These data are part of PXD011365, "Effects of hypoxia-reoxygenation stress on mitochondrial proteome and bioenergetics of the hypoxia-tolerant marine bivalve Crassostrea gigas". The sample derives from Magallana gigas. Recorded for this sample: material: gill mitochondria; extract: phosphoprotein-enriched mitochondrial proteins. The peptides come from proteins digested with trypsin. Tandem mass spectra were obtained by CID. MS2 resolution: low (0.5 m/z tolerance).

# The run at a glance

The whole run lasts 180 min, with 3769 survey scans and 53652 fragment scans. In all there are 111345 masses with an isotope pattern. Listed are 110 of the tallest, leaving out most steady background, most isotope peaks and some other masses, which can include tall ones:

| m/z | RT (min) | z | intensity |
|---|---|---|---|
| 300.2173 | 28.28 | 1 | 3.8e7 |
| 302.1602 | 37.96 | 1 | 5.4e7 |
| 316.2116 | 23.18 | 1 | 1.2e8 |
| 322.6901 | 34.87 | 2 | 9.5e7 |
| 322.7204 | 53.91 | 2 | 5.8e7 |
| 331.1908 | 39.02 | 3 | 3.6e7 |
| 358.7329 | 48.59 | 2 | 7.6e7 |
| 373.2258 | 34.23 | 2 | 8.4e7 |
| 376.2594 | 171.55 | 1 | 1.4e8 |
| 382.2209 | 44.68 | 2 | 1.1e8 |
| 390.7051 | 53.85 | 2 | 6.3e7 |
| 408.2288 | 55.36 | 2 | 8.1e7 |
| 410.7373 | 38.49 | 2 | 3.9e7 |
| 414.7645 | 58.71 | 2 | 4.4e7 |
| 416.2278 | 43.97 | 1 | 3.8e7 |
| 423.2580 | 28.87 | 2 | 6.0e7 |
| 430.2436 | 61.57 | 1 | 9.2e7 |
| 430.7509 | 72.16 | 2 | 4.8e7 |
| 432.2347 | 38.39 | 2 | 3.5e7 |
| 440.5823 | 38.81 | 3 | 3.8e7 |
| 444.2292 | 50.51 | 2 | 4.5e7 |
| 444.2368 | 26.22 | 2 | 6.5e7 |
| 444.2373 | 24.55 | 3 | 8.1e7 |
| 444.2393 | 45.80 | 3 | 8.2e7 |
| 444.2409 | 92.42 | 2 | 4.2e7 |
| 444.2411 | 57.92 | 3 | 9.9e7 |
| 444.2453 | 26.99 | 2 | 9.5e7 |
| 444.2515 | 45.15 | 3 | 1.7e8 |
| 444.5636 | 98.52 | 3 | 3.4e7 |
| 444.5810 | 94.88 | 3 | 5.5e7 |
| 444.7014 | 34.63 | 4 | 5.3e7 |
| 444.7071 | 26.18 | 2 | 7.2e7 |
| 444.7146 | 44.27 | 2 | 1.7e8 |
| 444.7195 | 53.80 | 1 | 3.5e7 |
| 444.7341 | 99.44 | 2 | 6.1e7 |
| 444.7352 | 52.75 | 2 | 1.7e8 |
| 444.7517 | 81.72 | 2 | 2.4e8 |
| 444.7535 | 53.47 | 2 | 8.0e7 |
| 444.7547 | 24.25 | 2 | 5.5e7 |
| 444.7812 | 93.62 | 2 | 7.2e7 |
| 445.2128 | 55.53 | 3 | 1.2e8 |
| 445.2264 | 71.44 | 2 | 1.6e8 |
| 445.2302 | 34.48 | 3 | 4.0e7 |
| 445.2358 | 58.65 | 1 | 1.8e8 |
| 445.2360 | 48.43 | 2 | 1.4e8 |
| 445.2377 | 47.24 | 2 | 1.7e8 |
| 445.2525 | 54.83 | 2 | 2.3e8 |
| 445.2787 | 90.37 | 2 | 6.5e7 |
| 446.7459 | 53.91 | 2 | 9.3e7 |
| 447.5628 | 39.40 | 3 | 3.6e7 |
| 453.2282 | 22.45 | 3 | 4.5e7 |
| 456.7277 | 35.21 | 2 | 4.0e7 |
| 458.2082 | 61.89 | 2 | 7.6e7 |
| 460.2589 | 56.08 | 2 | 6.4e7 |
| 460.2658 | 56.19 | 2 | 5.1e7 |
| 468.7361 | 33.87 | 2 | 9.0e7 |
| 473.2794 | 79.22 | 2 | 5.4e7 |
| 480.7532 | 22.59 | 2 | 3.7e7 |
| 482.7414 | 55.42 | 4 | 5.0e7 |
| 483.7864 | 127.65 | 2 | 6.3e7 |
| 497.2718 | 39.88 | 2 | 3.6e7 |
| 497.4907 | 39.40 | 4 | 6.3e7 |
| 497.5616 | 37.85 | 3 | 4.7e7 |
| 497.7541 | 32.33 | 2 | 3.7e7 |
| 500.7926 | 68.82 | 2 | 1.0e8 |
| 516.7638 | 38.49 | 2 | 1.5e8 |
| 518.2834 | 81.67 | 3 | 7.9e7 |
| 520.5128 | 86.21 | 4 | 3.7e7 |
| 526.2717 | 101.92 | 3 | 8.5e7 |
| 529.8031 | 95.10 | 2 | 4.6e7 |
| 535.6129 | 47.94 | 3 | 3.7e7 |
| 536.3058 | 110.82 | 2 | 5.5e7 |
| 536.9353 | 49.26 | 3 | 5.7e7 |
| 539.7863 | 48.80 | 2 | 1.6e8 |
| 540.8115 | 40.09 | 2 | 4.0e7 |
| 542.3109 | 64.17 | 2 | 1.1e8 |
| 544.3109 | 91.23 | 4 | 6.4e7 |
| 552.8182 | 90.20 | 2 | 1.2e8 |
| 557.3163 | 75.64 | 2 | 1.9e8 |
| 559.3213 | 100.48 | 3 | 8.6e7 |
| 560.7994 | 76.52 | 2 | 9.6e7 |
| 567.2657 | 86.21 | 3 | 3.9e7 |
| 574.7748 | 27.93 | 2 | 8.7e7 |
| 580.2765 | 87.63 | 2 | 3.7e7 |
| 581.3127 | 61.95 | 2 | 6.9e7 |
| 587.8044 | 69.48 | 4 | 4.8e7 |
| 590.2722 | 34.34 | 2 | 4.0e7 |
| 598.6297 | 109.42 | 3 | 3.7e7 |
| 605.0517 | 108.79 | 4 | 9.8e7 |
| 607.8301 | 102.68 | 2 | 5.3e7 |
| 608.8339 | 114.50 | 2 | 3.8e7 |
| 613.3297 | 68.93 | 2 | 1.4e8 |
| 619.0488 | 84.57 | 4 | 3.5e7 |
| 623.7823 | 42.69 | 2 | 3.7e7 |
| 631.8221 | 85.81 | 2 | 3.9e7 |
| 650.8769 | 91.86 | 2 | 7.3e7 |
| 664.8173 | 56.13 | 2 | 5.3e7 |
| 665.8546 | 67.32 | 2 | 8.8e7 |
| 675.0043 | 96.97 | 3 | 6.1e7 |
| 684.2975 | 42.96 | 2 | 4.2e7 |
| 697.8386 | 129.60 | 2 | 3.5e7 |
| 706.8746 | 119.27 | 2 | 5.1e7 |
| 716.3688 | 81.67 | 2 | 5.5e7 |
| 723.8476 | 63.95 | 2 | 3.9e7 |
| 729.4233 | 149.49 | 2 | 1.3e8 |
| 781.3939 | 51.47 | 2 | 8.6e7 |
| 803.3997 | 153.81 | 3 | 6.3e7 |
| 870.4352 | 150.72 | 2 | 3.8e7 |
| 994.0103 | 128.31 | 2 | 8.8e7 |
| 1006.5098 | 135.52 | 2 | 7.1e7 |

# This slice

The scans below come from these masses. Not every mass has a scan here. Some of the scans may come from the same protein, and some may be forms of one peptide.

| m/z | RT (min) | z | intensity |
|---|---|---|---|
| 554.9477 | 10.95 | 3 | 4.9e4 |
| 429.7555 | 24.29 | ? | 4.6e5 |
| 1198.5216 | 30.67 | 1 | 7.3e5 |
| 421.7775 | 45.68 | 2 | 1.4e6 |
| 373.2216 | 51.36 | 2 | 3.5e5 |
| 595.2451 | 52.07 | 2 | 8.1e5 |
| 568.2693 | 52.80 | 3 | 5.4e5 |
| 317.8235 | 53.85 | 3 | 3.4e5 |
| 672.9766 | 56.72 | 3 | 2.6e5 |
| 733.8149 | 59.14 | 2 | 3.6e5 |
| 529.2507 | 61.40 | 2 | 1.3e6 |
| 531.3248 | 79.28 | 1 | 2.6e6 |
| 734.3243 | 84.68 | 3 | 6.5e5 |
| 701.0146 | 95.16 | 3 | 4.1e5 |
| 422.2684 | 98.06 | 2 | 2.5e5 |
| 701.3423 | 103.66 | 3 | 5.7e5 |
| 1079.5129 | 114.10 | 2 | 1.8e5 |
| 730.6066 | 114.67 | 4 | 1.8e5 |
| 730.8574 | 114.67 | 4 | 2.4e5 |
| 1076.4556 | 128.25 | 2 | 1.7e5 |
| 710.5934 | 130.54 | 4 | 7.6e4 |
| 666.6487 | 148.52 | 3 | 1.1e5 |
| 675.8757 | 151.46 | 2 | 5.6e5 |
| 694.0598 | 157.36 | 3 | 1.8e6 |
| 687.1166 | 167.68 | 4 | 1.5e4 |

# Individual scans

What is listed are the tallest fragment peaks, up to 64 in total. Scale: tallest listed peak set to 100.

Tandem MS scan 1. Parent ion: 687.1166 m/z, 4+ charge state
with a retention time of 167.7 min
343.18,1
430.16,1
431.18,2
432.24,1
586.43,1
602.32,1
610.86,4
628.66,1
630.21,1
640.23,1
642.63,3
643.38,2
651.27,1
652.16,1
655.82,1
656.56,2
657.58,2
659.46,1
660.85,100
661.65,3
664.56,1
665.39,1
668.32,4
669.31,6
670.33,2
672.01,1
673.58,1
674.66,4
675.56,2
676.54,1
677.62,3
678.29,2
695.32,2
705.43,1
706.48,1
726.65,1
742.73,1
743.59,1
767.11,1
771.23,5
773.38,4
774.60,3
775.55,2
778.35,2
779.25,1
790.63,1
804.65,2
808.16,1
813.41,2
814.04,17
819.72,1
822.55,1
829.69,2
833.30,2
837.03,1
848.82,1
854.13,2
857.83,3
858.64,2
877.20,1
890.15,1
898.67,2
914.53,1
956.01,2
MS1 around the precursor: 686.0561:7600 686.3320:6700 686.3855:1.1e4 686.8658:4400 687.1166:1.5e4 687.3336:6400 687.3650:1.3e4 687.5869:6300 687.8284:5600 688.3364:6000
Marked peaks: no ion series assigned
Interpretation: unidentified

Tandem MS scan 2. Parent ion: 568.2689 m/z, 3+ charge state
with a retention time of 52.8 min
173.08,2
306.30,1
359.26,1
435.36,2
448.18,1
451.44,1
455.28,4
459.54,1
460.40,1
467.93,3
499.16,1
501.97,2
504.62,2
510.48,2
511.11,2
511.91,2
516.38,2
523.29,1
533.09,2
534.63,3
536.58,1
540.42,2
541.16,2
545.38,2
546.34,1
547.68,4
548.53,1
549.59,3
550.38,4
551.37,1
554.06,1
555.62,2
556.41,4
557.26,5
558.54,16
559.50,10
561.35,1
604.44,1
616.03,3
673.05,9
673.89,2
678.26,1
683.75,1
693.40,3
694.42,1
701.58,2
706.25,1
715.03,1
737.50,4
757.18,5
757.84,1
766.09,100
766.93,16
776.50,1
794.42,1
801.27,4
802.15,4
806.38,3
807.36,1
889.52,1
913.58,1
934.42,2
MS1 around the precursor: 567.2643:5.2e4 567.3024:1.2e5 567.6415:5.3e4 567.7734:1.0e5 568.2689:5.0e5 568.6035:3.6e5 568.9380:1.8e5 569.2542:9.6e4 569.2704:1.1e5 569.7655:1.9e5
Marked peaks: 616.03 y11^2; 673.05 y12^2 +N; 737.50 y13^2 +E; 766.09 y14^2 +G; 801.27 y15^2 +A; 557.26 y10-18^2
Interpretation: TAGENVEAHSGFDLQK
Assignment confidence: probable, 90%

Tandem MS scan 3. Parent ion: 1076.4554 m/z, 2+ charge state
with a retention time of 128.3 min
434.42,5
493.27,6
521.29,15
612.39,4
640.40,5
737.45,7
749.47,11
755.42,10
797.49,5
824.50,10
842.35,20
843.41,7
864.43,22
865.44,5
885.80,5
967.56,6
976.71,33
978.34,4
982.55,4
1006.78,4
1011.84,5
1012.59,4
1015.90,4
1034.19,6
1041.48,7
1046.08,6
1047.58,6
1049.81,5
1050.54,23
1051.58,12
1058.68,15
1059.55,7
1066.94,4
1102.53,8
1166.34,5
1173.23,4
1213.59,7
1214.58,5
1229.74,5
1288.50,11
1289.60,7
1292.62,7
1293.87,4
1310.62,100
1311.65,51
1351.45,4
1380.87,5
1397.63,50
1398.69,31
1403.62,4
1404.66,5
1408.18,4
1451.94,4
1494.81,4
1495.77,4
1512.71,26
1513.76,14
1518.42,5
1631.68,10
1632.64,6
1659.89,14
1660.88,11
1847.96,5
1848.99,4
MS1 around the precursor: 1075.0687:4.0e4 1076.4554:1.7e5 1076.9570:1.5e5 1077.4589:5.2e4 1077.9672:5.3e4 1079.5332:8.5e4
Marked peaks: 521.29 y5; 749.47 y7 +DI; 864.43 y8 +D; 1050.54 y9 +W; 1213.59 y10 +Y; 1310.62 y11 +P; 1397.63 y12 +S; 1512.71 y13 +D; 1659.89 y14 +F; 976.71 y16^2 +YE; 493.27 b4; 640.40 b5 +F; 755.42 b6 +D; 842.35 b7 +S; 1102.53 b9 +PY; 1288.50 b10 +W; 1403.62 b11 +D; 1631.68 b13 +DI; 1292.62 y11-18; 1494.81 y13-18; 737.45 b6-18; 824.50 b7-18; 612.39 a5; 843.41 b7 13C; 865.44 y8 13C; 1051.58 y9 13C; 1214.58 y10 13C; 1289.60 b10 13C; 1311.65 y11 13C; 1398.69 y12 13C; 1495.77 y13-18 13C; 1513.76 y13 13C; 1632.64 b13 13C; 1660.88 y14 13C
Interpretation: AEYEFDSPYWDDISESAK
Assignment confidence: confident, 99%

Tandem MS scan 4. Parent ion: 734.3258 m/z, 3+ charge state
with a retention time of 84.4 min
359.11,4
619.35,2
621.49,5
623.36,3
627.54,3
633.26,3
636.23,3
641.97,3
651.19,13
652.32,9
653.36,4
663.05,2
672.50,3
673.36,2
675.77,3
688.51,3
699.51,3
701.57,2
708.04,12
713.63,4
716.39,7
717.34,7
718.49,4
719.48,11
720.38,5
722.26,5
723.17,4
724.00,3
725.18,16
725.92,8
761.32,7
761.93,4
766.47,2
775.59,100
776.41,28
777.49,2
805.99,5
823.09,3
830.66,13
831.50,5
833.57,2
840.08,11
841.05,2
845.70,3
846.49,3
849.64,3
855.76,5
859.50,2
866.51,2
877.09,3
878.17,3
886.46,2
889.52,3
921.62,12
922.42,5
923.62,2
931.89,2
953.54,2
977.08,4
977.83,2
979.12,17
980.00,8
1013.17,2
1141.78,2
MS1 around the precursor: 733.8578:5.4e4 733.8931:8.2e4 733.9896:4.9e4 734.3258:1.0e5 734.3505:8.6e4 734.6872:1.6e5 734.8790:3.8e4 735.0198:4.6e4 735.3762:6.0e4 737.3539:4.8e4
Marked peaks: 775.59 y14^2; 840.08 y15^2 +E; 921.62 y16^2 +Y; 979.12 y17^2 +D; 359.11 b3 +GWD; 651.19 b5 +YE; 633.26 b5-18
Interpretation: GWDYEPPDNETHVGADIER selected as M+1
Assignment confidence: likely, 70%

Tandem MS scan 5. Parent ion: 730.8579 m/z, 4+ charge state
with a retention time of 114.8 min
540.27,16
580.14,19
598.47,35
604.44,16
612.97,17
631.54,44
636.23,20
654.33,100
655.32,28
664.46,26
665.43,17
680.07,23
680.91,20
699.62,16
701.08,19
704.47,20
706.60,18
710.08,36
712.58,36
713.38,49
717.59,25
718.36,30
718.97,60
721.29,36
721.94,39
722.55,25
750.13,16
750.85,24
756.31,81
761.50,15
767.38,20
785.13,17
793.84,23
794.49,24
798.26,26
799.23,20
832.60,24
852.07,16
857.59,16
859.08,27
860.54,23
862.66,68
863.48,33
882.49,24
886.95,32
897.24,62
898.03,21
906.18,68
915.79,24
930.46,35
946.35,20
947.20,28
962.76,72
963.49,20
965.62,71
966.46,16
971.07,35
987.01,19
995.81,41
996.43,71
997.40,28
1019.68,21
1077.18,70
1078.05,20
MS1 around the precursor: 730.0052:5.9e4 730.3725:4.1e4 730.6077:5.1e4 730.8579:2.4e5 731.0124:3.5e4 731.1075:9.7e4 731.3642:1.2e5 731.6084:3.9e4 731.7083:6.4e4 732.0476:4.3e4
Marked peaks: 540.27 y4; 654.33 y5 +N; 767.38 y6 +I; 882.49 y7 +D; 996.43 y8 +N; 947.20 y16^2; 995.81 y17^2 +P; 930.46 b8; 862.66 b15^2; 906.18 b16^2 +S; 962.76 b17^2 +L; 1019.68 b18^2 +N; 1077.18 b19^2 +D; 756.31 b20^3 +I; 886.95 b23^3 +NDY; 655.32 y5 13C; 997.40 y8 13C
Interpretation: SVNEHFSEPVIKDLQSLNDINDYSR selected as M+1
Assignment confidence: confident, 98%

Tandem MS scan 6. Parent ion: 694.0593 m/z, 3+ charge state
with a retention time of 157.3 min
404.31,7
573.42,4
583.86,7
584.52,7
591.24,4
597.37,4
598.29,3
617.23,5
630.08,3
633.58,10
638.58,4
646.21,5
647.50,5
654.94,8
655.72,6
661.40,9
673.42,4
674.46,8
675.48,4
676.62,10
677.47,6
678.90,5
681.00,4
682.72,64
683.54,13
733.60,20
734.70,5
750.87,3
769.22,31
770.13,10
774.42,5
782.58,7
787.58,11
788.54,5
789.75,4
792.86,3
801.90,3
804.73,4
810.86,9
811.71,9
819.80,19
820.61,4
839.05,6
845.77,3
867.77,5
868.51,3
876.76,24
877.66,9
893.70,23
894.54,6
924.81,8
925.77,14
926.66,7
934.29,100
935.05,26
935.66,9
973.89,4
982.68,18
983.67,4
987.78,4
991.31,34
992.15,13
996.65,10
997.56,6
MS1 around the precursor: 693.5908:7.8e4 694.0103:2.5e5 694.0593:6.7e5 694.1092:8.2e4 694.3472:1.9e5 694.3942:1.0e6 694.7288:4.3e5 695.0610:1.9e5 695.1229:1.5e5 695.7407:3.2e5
Marked peaks: 573.42 y5; 674.46 y6 +T; 787.58 y7 +L; 583.86 y10^2 +HEL; 633.58 y11^2 +V; 733.60 y13^2 +SL; 769.22 y14^2 +A; 819.80 y15^2 +T; 876.76 y16^2 +N; 934.29 y17^2 +D; 991.31 y18^2 +N; 661.40 y18^3; 675.48 y6 13C; 788.54 y7 13C
Interpretation: VNDNTASLVHELLTTVLIK
Assignment confidence: confident, 99%

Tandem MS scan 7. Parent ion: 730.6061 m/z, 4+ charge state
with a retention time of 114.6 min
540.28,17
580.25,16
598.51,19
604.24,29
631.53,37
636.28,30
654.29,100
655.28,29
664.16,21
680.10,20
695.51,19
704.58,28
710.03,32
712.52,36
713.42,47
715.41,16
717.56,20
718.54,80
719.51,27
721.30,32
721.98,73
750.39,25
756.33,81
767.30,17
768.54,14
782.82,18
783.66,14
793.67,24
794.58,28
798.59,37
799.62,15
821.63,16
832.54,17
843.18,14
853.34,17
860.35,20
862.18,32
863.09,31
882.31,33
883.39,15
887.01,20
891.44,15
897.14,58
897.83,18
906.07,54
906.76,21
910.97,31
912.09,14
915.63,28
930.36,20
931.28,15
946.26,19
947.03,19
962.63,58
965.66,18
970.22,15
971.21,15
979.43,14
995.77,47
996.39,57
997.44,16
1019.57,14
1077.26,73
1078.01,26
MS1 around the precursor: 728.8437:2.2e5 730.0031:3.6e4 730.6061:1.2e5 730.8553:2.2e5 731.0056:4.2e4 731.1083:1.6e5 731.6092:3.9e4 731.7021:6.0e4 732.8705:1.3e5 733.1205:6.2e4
Marked peaks: 540.28 y4; 654.29 y5 +N; 767.30 y6 +I; 882.31 y7 +D; 996.39 y8 +N; 947.03 y16^2; 995.77 y17^2 +P; 930.36 b8; 798.59 b14^2; 906.07 b16^2 +QS; 962.63 b17^2 +L; 1019.57 b18^2 +N; 1077.26 b19^2 +D; 756.33 b20^3 +I; 655.28 y5 13C; 883.39 y7 13C; 931.28 b8 13C; 997.44 y8 13C
Interpretation: SVNEHFSEPVIKDLQSLNDINDYSR
Assignment confidence: confident, 99%

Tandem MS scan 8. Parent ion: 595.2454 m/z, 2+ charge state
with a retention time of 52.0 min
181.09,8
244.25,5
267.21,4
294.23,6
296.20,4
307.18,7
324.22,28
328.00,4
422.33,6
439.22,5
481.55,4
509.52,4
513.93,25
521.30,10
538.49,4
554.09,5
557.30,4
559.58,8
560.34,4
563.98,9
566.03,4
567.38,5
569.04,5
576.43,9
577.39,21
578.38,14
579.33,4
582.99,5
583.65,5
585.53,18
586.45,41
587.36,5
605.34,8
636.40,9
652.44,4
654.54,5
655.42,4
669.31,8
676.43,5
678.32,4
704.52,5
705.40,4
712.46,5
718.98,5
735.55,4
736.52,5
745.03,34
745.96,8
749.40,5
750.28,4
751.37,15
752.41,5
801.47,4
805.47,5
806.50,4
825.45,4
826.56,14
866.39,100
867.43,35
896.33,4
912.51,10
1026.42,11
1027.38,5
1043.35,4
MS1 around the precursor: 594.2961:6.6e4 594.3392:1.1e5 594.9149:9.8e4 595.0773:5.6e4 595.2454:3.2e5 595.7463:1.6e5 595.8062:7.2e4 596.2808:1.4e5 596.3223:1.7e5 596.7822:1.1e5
Marked peaks: 294.23 y2 +FK; 422.33 y3 +Q; 521.30 y4 +V; 636.40 y5 +D; 751.37 y6 +D; 866.39 y7 +D; 1026.42 y8 +C[Carbamidomethyl]; 513.93 y8^2; 324.22 b2 +YC[Carbamidomethyl]; 439.22 b3 +D; 669.31 b5 +DD; 896.33 b7 +VQ; 1043.35 b8 +F; 296.20 a2; 586.45 precursor-18^2; 752.41 y6 13C; 867.43 y7 13C; 1027.38 y8 13C
Interpretation: YC[Carbamidomethyl]DDDVQFK
Assignment confidence: confident, 99%

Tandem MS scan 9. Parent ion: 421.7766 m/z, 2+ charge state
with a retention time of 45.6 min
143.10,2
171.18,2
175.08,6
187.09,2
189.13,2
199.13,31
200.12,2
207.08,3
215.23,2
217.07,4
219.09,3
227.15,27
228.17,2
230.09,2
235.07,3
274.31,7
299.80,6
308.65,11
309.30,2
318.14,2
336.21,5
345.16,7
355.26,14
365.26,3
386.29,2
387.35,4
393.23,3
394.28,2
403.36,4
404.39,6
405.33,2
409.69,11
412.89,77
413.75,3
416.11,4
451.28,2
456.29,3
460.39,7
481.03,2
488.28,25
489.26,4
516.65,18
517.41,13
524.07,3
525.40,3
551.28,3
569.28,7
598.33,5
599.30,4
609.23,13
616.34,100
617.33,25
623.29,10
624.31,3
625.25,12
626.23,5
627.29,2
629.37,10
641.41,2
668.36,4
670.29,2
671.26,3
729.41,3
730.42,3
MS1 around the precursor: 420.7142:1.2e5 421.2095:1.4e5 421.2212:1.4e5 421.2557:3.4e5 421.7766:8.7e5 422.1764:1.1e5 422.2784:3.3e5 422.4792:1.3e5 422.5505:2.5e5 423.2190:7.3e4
Marked peaks: 175.08 y1 +R; 387.35 y3 +LV; 488.28 y4 +T; 616.34 y5 +Q; 308.65 y5^2; 729.41 y6 +I; 227.15 b2 +II; 355.26 b3 +Q; 456.29 b4 +T; 569.28 b5 +L; 668.36 b6 +V; 598.33 y5-18; 551.28 b5-18; 199.13 a2; 412.89 precursor-18^2; 489.26 y4 13C; 617.33 y5 13C
Interpretation: IIQTLVR
Assignment confidence: confident, 99%

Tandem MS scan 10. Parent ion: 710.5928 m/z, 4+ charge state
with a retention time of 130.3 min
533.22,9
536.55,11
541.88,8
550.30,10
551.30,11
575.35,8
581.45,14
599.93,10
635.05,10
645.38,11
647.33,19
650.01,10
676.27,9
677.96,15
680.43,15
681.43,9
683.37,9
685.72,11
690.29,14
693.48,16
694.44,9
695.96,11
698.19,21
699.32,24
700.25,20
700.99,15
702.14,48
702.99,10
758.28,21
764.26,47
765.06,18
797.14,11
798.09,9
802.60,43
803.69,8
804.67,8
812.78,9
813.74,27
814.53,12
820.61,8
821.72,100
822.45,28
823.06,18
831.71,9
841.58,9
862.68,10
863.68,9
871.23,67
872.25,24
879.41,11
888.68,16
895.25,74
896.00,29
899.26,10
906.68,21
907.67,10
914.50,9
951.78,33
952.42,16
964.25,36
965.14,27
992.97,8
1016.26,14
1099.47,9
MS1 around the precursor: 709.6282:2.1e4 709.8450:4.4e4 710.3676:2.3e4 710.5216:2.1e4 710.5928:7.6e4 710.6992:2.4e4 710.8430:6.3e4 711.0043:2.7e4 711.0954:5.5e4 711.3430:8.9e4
Marked peaks: 764.26 y13^2; 821.72 y14^2 +N; 871.23 y15^2 +V; 906.68 y16^2 +A; 964.25 y17^2 +D; 551.30 b5; 698.19 b6 +F; 1099.47 b10; 533.22 b5-18
Interpretation: FGC[Carbamidomethyl]SVFSQDAVNQTEEVLKEIHSSK
Assignment confidence: confident, 98%

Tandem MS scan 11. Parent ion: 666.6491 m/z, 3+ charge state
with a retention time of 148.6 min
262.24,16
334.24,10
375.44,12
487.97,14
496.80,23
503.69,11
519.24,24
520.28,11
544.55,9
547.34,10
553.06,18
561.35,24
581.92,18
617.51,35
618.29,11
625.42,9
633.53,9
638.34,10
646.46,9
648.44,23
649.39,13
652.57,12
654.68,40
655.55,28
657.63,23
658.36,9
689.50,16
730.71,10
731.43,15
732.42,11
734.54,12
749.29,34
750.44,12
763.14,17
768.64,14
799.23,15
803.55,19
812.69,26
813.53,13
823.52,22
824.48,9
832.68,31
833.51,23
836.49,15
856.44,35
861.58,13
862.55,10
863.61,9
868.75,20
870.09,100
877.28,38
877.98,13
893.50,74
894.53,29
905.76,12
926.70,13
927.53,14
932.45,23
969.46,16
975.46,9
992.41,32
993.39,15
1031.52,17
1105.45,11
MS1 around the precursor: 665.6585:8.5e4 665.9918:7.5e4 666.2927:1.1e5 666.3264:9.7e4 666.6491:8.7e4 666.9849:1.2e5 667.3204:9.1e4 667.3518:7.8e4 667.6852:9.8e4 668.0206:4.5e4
Marked peaks: 262.24 y2 +DK; 561.35 y5 +SVL; 689.50 y6 +Q; 836.49 y7 +F; 893.50 y8 +G; 992.41 b8; 496.80 b8^2; 1105.45 b9 +I; 581.92 b10^2 +G; 812.69 b14^2; 646.46 b11-18^2; 803.55 b14-18^2; 763.14 y13^2 or b13^2; 894.53 y8 13C; 993.39 b8 13C
Interpretation: EPSC[Carbamidomethyl]WFNAIGFQSVLDK
Assignment confidence: confident, 99%

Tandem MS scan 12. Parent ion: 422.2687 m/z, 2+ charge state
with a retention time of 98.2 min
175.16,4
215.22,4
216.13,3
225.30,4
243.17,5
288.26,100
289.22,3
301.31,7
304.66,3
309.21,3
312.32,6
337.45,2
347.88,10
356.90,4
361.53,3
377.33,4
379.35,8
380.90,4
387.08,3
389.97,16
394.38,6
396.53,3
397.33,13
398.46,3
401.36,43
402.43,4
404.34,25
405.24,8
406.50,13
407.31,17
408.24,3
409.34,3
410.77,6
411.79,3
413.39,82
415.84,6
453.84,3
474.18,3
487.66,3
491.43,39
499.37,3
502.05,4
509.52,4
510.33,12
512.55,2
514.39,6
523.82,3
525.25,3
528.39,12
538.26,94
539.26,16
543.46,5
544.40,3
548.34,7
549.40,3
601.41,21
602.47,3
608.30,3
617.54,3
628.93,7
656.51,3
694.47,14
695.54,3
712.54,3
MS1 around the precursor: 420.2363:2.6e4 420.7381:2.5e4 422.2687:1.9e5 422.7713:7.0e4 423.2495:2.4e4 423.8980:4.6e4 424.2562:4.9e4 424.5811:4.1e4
Marked peaks: 288.26 y2 +RI; 401.36 y3 +I; 514.39 y4 +L; 601.41 y5 +S; 243.17 b2 +EL; 712.54 b6; 538.26 b5-18; 694.47 b6-18; 215.22 a2; 528.39 a5; 413.39 precursor-18^2; 402.43 y3 13C; 539.26 b5-18 13C; 602.47 y5 13C
Interpretation: ELSLIRI
Assignment confidence: likely, 75%

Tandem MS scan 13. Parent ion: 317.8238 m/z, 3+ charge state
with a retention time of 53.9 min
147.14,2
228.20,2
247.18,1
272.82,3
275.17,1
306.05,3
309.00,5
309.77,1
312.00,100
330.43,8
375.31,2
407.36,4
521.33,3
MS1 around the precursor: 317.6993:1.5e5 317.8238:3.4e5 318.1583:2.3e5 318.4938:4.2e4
Marked peaks: 147.14 y1 +K; 407.36 y3 +LF; 272.82 y4^2 +H; 330.43 y5^2 +D; 312.00 precursor-18^3
Interpretation: EYDHLFK
Assignment confidence: probable, 95%

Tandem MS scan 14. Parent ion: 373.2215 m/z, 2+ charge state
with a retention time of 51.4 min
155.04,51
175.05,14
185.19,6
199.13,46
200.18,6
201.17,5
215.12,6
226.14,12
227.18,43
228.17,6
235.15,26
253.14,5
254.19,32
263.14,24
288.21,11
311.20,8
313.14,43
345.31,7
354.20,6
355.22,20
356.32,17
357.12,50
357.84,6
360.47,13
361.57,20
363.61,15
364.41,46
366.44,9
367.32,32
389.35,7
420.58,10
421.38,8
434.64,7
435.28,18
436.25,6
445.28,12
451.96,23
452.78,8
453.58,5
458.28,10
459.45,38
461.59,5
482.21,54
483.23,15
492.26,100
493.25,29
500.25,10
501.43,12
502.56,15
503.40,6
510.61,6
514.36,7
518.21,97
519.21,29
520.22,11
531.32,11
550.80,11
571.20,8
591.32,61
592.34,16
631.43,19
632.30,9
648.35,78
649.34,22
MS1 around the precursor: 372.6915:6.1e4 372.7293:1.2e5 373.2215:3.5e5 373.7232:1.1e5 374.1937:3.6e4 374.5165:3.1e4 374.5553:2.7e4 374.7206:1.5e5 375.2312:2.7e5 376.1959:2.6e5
Marked peaks: 175.05 y1 +R; 288.21 y2 +I; 435.28 y3 +F; 492.26 y4 +G; 591.32 y5 +V; 648.35 y6 +G; 155.04 b2 +PG; 254.19 b3 +V; 311.20 b4 +G; 458.28 b5 +F; 571.20 b6 +I; 226.14 a3; 364.41 precursor-18^2; 436.25 y3 13C; 493.25 y4 13C; 592.34 y5 13C; 649.34 y6 13C
Interpretation: PGVGFIR
Assignment confidence: confident, 99%

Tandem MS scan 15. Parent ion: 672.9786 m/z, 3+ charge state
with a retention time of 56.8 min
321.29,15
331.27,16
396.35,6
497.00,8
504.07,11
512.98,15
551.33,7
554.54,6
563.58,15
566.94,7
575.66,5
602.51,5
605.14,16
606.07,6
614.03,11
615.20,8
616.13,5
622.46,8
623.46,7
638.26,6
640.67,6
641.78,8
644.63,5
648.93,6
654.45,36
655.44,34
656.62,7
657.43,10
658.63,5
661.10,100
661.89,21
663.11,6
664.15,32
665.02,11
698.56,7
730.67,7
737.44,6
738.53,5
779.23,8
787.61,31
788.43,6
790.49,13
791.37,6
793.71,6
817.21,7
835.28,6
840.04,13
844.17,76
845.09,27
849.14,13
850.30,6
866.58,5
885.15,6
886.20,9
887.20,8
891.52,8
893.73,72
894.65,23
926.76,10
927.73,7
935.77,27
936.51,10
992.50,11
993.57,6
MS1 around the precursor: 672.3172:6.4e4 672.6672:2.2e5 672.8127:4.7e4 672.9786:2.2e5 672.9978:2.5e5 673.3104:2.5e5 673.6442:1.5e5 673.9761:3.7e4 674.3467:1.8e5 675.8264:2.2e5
Marked peaks: 321.29 y2 +C[Propionamide]K; 622.46 y5 +SVD; 737.44 y6 +D; 551.33 y9^2 +HNL; 787.61 y13^2; 844.17 y14^2 +L; 893.73 y15^2 +V; 331.27 b3 +C[Carbamidomethyl]AV; 698.56 b12^2; 849.14 b15^2 +SVD; 935.77 b16^2 +C[Propionamide]; 840.04 b15-18^2
Interpretation: C[Carbamidomethyl]AVLNEQTHNLDSVDC[Propionamide]K
Assignment confidence: probable, 90%

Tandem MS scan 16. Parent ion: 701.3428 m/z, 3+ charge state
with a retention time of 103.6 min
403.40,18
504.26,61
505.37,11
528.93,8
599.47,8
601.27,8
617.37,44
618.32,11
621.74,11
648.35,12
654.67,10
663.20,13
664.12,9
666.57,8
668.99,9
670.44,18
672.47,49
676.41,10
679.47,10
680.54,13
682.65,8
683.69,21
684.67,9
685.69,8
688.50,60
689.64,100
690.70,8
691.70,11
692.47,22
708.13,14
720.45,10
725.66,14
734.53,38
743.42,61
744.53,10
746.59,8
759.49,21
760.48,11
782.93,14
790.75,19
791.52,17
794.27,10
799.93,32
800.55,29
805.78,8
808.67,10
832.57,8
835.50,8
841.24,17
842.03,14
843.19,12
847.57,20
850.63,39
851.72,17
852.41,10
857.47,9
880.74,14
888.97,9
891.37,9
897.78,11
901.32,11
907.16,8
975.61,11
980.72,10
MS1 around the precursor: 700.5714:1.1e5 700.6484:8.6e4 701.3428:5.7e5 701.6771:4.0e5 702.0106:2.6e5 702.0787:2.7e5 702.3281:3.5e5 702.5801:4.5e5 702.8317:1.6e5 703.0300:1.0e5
Marked peaks: 403.40 y3 +LDR; 504.26 y4 +T; 617.37 y5 +L; 688.50 y6 +A; 759.49 y7 +A; 975.61 y9 +DT; 980.72 y18^2; 528.93 b10^2; 621.74 b12^2 +AD; 672.47 b13^2 +T; 708.13 b14^2 +A; 743.42 b15^2 +A; 799.93 b16^2 +L; 850.63 b17^2 +T; 907.16 b18^2 +L; 599.47 y5-18; 670.44 y6-18; 734.53 b15-18^2; 505.37 y4 13C; 618.32 y5 13C; 760.48 y7 13C
Interpretation: AADLFHQN[Deamidated]GTADTAALTLDR
Assignment confidence: likely, 80%

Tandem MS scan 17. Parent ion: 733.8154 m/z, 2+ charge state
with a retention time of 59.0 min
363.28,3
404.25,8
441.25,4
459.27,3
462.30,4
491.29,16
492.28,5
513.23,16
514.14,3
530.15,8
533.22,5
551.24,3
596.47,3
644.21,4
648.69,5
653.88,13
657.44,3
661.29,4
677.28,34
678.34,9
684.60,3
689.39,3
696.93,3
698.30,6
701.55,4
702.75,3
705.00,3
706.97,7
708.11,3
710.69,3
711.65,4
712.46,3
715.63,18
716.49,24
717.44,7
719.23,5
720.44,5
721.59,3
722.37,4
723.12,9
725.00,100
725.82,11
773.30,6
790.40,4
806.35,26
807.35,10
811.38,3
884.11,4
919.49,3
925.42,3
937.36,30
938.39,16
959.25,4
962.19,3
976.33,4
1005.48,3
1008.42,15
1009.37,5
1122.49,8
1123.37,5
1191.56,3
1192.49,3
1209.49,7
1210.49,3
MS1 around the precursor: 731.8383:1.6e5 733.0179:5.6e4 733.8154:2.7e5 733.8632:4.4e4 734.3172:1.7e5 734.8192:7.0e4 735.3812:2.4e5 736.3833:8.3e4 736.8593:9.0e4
Marked peaks: 404.25 y4; 491.29 y5 +S; 677.28 y6 +W; 806.35 y7 +E; 937.36 y8 +M; 1008.42 y9 +A; 1122.49 y10 +N; 1209.49 y11 +S; 653.88 y12^2 +P; 459.27 b4; 530.15 b5 +A; 661.29 b6 +M; 790.40 b7 +E; 976.33 b8 +W; 1191.56 y11-18; 441.25 b4-18; 513.23 b5-17; 644.21 b6-17; 773.30 b7-17; 959.25 b8-17; 725.00 precursor-18^2; 492.28 y5 13C; 514.14 b5-17 13C; 678.34 y6 13C; 807.35 y7 13C; 938.39 y8 13C; 1009.37 y9 13C; 1123.37 y10 13C; 1210.49 y11 13C
Interpretation: C[Carbamidomethyl]PSNAMEWSSAAR
Assignment confidence: probable, 90%

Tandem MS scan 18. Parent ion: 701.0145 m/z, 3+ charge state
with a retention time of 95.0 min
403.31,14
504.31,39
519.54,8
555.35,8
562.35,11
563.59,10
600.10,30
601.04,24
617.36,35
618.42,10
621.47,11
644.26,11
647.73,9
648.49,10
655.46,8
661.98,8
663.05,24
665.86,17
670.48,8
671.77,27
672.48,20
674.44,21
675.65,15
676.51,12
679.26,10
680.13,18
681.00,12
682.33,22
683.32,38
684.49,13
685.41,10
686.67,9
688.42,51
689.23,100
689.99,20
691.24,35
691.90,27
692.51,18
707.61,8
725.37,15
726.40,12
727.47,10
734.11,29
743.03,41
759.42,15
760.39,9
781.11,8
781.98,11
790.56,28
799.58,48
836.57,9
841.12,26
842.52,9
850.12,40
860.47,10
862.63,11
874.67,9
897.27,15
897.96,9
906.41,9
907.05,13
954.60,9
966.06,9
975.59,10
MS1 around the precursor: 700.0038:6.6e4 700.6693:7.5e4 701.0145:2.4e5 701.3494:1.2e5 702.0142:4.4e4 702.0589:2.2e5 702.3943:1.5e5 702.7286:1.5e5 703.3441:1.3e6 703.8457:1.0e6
Marked peaks: 403.31 y3 +LDR; 504.31 y4 +T; 617.36 y5 +L; 688.42 y6 +A; 759.42 y7 +A; 860.47 y8 +T; 975.59 y9 +D; 655.46 b6; 954.60 b9 +QNG; 621.47 b12^2 +TAD; 707.61 b14^2 +TA; 743.03 b15^2 +A; 799.58 b16^2 +L; 850.12 b17^2 +T; 906.41 b18^2 +L; 618.42 y5 13C; 760.39 y7 13C
Interpretation: AADLFHQNGTADTAALTLDR
Assignment confidence: confident, 99%

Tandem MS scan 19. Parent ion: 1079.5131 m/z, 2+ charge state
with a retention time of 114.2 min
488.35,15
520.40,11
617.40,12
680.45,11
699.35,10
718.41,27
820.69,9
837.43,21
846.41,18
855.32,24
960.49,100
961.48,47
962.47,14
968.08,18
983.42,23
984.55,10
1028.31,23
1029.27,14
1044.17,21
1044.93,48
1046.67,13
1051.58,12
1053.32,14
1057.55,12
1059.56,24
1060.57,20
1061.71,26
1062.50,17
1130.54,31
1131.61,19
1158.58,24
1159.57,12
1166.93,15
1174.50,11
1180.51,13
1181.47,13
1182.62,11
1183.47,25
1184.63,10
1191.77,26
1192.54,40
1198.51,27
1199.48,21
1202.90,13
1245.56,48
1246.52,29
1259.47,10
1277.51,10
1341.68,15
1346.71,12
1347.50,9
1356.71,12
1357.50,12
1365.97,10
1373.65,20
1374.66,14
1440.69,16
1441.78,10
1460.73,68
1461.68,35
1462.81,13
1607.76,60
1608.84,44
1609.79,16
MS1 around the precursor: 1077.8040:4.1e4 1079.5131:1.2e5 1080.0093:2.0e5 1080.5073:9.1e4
Marked peaks: 488.35 y4; 617.40 y5 +E; 718.41 y6 +T; 846.41 y7 +Q; 960.49 y8 +N; 1059.56 y9 +V; 1130.54 y10 +A; 1245.56 y11 +D; 1373.65 y12 +Q; 1460.73 y13 +S; 1607.76 y14 +F; 1028.31 b9; 1198.51 b11 +AV; 1440.69 b13 +NQ; 1180.51 b11-18; 961.48 y8 13C; 1029.27 b9 13C; 1060.57 y9 13C; 1131.61 y10 13C; 1199.48 b11 13C; 1246.52 y11 13C; 1374.66 y12 13C; 1441.78 b13 13C; 1461.68 y13 13C; 1608.84 y14 13C
Interpretation: FGC[Carbamidomethyl]SVFSQDAVNQTEEVLK
Assignment confidence: confident, 99%

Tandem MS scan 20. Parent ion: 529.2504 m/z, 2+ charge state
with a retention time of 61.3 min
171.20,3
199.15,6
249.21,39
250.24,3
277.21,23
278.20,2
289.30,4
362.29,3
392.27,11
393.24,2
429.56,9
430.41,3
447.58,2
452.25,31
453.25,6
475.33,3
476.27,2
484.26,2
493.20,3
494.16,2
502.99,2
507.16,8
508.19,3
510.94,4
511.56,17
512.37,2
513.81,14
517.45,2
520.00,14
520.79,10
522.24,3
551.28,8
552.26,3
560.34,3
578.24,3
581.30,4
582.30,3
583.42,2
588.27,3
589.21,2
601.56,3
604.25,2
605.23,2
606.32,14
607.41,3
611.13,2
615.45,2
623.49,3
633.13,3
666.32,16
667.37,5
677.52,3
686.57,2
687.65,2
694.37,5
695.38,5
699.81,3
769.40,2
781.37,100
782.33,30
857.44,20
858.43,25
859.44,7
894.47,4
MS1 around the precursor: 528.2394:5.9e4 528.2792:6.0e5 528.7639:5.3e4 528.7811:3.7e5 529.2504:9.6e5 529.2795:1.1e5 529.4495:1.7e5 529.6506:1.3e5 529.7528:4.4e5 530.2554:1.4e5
Marked peaks: 289.30 y2 +NR; 452.25 y3 +Y; 551.28 y4 +V; 666.32 y5 +D; 781.37 y6 +D; 894.47 y7 +L; 277.21 b2 +YL; 392.27 b3 +D; 507.16 b4 +D; 606.32 b5 +V; 769.40 b6 +Y; 588.27 b5-18; 249.21 a2; 393.24 b3 13C; 453.25 y3 13C; 508.19 b4 13C; 552.26 y4 13C; 607.41 b5 13C; 667.37 y5 13C; 782.33 y6 13C
Interpretation: YLDDVYNR
Assignment confidence: confident, 99%

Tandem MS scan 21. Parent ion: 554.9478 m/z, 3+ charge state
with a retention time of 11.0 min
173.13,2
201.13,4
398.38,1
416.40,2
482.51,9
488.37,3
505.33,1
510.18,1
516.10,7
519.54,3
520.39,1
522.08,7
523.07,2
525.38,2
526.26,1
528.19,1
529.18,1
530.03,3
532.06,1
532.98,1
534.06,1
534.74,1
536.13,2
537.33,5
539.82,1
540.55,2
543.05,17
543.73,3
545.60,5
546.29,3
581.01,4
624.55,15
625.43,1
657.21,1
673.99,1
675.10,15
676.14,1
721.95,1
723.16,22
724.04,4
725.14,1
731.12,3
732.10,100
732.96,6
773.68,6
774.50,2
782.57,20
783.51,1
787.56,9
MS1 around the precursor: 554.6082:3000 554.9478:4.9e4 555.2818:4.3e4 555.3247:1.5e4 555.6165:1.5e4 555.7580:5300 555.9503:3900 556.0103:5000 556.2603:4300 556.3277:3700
Marked peaks: 581.01 y11^2; 624.55 y12^2 +S; 675.10 y13^2 +T; 732.10 y14^2 +N; 488.37 y14^3; 782.57 y15^2 +T; 522.08 y15^3; 201.13 b2 +VT; 537.33 b11^2; 482.51 y14-18^3; 723.16 y14-18^2 or y14-17^2
Interpretation: VTNTSNTGGIKEEGQK
Assignment confidence: probable, 90%

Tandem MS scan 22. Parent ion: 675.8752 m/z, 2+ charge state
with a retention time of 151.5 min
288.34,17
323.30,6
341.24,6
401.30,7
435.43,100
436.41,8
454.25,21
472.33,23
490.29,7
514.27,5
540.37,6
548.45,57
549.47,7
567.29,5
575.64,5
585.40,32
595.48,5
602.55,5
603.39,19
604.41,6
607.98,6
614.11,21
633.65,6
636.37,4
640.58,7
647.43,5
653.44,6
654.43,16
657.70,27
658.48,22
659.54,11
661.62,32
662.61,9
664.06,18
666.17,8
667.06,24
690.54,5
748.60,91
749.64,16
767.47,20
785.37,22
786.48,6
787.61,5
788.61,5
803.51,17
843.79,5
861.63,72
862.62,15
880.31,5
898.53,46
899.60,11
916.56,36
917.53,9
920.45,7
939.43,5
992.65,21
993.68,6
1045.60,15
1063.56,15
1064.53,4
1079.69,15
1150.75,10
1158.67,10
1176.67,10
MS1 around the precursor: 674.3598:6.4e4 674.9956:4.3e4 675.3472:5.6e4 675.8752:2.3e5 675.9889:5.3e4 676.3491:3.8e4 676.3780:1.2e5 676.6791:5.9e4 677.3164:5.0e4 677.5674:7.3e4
Marked peaks: 288.34 y2 +IR; 435.43 y3 +F; 548.45 y4 +L; 661.62 y5 +L; 748.60 y6 +S; 861.63 y7 +L; 992.65 y8 +M; 1079.69 y9 +S; 540.37 y9^2; 1150.75 y10 +A; 490.29 b5; 603.39 b6 +L; 690.54 b7 +S; 803.51 b8 +L; 916.56 b9 +L; 1063.56 b10 +F; 1176.67 b11 +I; 843.79 y7-18; 341.24 b4-18; 472.33 b5-18; 585.40 b6-18; 898.53 b9-18; 1045.60 b10-18; 1158.67 b11-18; 667.06 precursor-18^2; 436.41 y3 13C; 549.47 y4 13C; 604.41 b6 13C; 662.61 y5 13C; 749.64 y6 13C; 862.62 y7 13C; 899.60 b9-18 13C; 917.53 b9 13C; 993.68 y8 13C; 1064.53 b10 13C
Interpretation: EAASMLSLLFIR
Assignment confidence: confident, 99%

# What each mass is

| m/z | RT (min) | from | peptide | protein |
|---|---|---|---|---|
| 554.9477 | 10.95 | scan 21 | VTNTSNTGGIKEEGQK | DZIP3-like HEPN domain-containing protein (A0A8W8JTI0) |
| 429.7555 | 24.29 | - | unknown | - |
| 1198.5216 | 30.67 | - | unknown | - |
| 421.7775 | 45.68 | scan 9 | IIQTLVR | NADH dehydrogenase [ubiquinone] 1 alpha subcomplex subunit 5 (A0A8W8L022) |
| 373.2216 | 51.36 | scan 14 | PGVGFIR | Protein kinase C (A0A8W8M3B1) |
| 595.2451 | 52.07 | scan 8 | YC[Carbamidomethyl]DDDVQFK | DZIP3-like HEPN domain-containing protein (A0A8W8JTI0) |
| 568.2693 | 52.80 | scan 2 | TAGENVEAHSGFDLQK | Uncharacterized protein (K1RXE8) |
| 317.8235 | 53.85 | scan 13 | EYDHLFK | Ras-related protein Rab-35 (A0A8W8KBX5) |
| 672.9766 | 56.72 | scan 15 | C[Carbamidomethyl]AVLNEQTHNLDSVDC[Propionamide]K | DZIP3-like HEPN domain-containing protein (A0A8W8JTI0) |
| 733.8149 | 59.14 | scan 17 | C[Carbamidomethyl]PSNAMEWSSAAR | Uncharacterized protein (K1RXE8) |
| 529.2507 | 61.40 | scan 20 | YLDDVYNR | DZIP3-like HEPN domain-containing protein (A0A8W8JTI0) |
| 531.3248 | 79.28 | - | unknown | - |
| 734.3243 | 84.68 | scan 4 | GWDYEPPDNETHVGADIER selected as M+1 (uncertain) | DZIP3-like HEPN domain-containing protein (A0A8W8JTI0), if the peptide is right |
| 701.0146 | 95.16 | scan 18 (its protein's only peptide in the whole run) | AADLFHQNGTADTAALTLDR | Gamma-soluble NSF attachment protein (A0A8W8JUG2) (rests on one peptide) |
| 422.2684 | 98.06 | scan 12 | ELSLIRI (uncertain) | DZIP3-like HEPN domain-containing protein (A0A8W8JTI0), if the peptide is right |
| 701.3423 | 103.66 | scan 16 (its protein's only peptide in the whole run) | AADLFHQN[Deamidated]GTADTAALTLDR (uncertain) | Gamma-soluble NSF attachment protein (A0A8W8JUG2), if the peptide is right (rests on one peptide) |
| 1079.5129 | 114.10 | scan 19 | FGC[Carbamidomethyl]SVFSQDAVNQTEEVLK | DZIP3-like HEPN domain-containing protein (A0A8W8JTI0) |
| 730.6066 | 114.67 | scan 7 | SVNEHFSEPVIKDLQSLNDINDYSR | DZIP3-like HEPN domain-containing protein (A0A8W8JTI0) |
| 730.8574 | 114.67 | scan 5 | SVNEHFSEPVIKDLQSLNDINDYSR selected as M+1 | DZIP3-like HEPN domain-containing protein (A0A8W8JTI0) |
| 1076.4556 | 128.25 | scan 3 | AEYEFDSPYWDDISESAK | Protein kinase domain-containing protein (A0A8W8LX77) |
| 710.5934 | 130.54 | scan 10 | FGC[Carbamidomethyl]SVFSQDAVNQTEEVLKEIHSSK | DZIP3-like HEPN domain-containing protein (A0A8W8JTI0) |
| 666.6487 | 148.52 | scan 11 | EPSC[Carbamidomethyl]WFNAIGFQSVLDK | DZIP3-like HEPN domain-containing protein (A0A8W8JTI0) |
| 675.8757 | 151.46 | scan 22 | EAASMLSLLFIR | Protein kinase C (A0A8W8M3B1) |
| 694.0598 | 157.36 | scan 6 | VNDNTASLVHELLTTVLIK | DZIP3-like HEPN domain-containing protein (A0A8W8JTI0) |
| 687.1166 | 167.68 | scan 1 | unknown | - |

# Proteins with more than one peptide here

- Scans 2 and 17: 2 peptides of Uncharacterized protein (CGI_10025090, K1RXE8, Magallana gigas). These scans cover residues 15-27 and 117-132 of its 249 residues.
- Scans 5, 6, 7, 8, 10, 11, 15, 19, 20 and 21: 9 peptides of DZIP3-like HEPN domain-containing protein (A0A8W8JTI0, Magallana gigas). These scans cover residues 67-83, 224-239, 283-307, 356-372, 500-524, 583-599 and 697-715 of its 812 residues. Scans 4 and 12 may belong here too.
- Scans 14 and 22: 2 peptides of Protein kinase C (A0A8W8M3B1, Magallana gigas). These scans cover residues 2-8 and 592-603 of its 694 residues.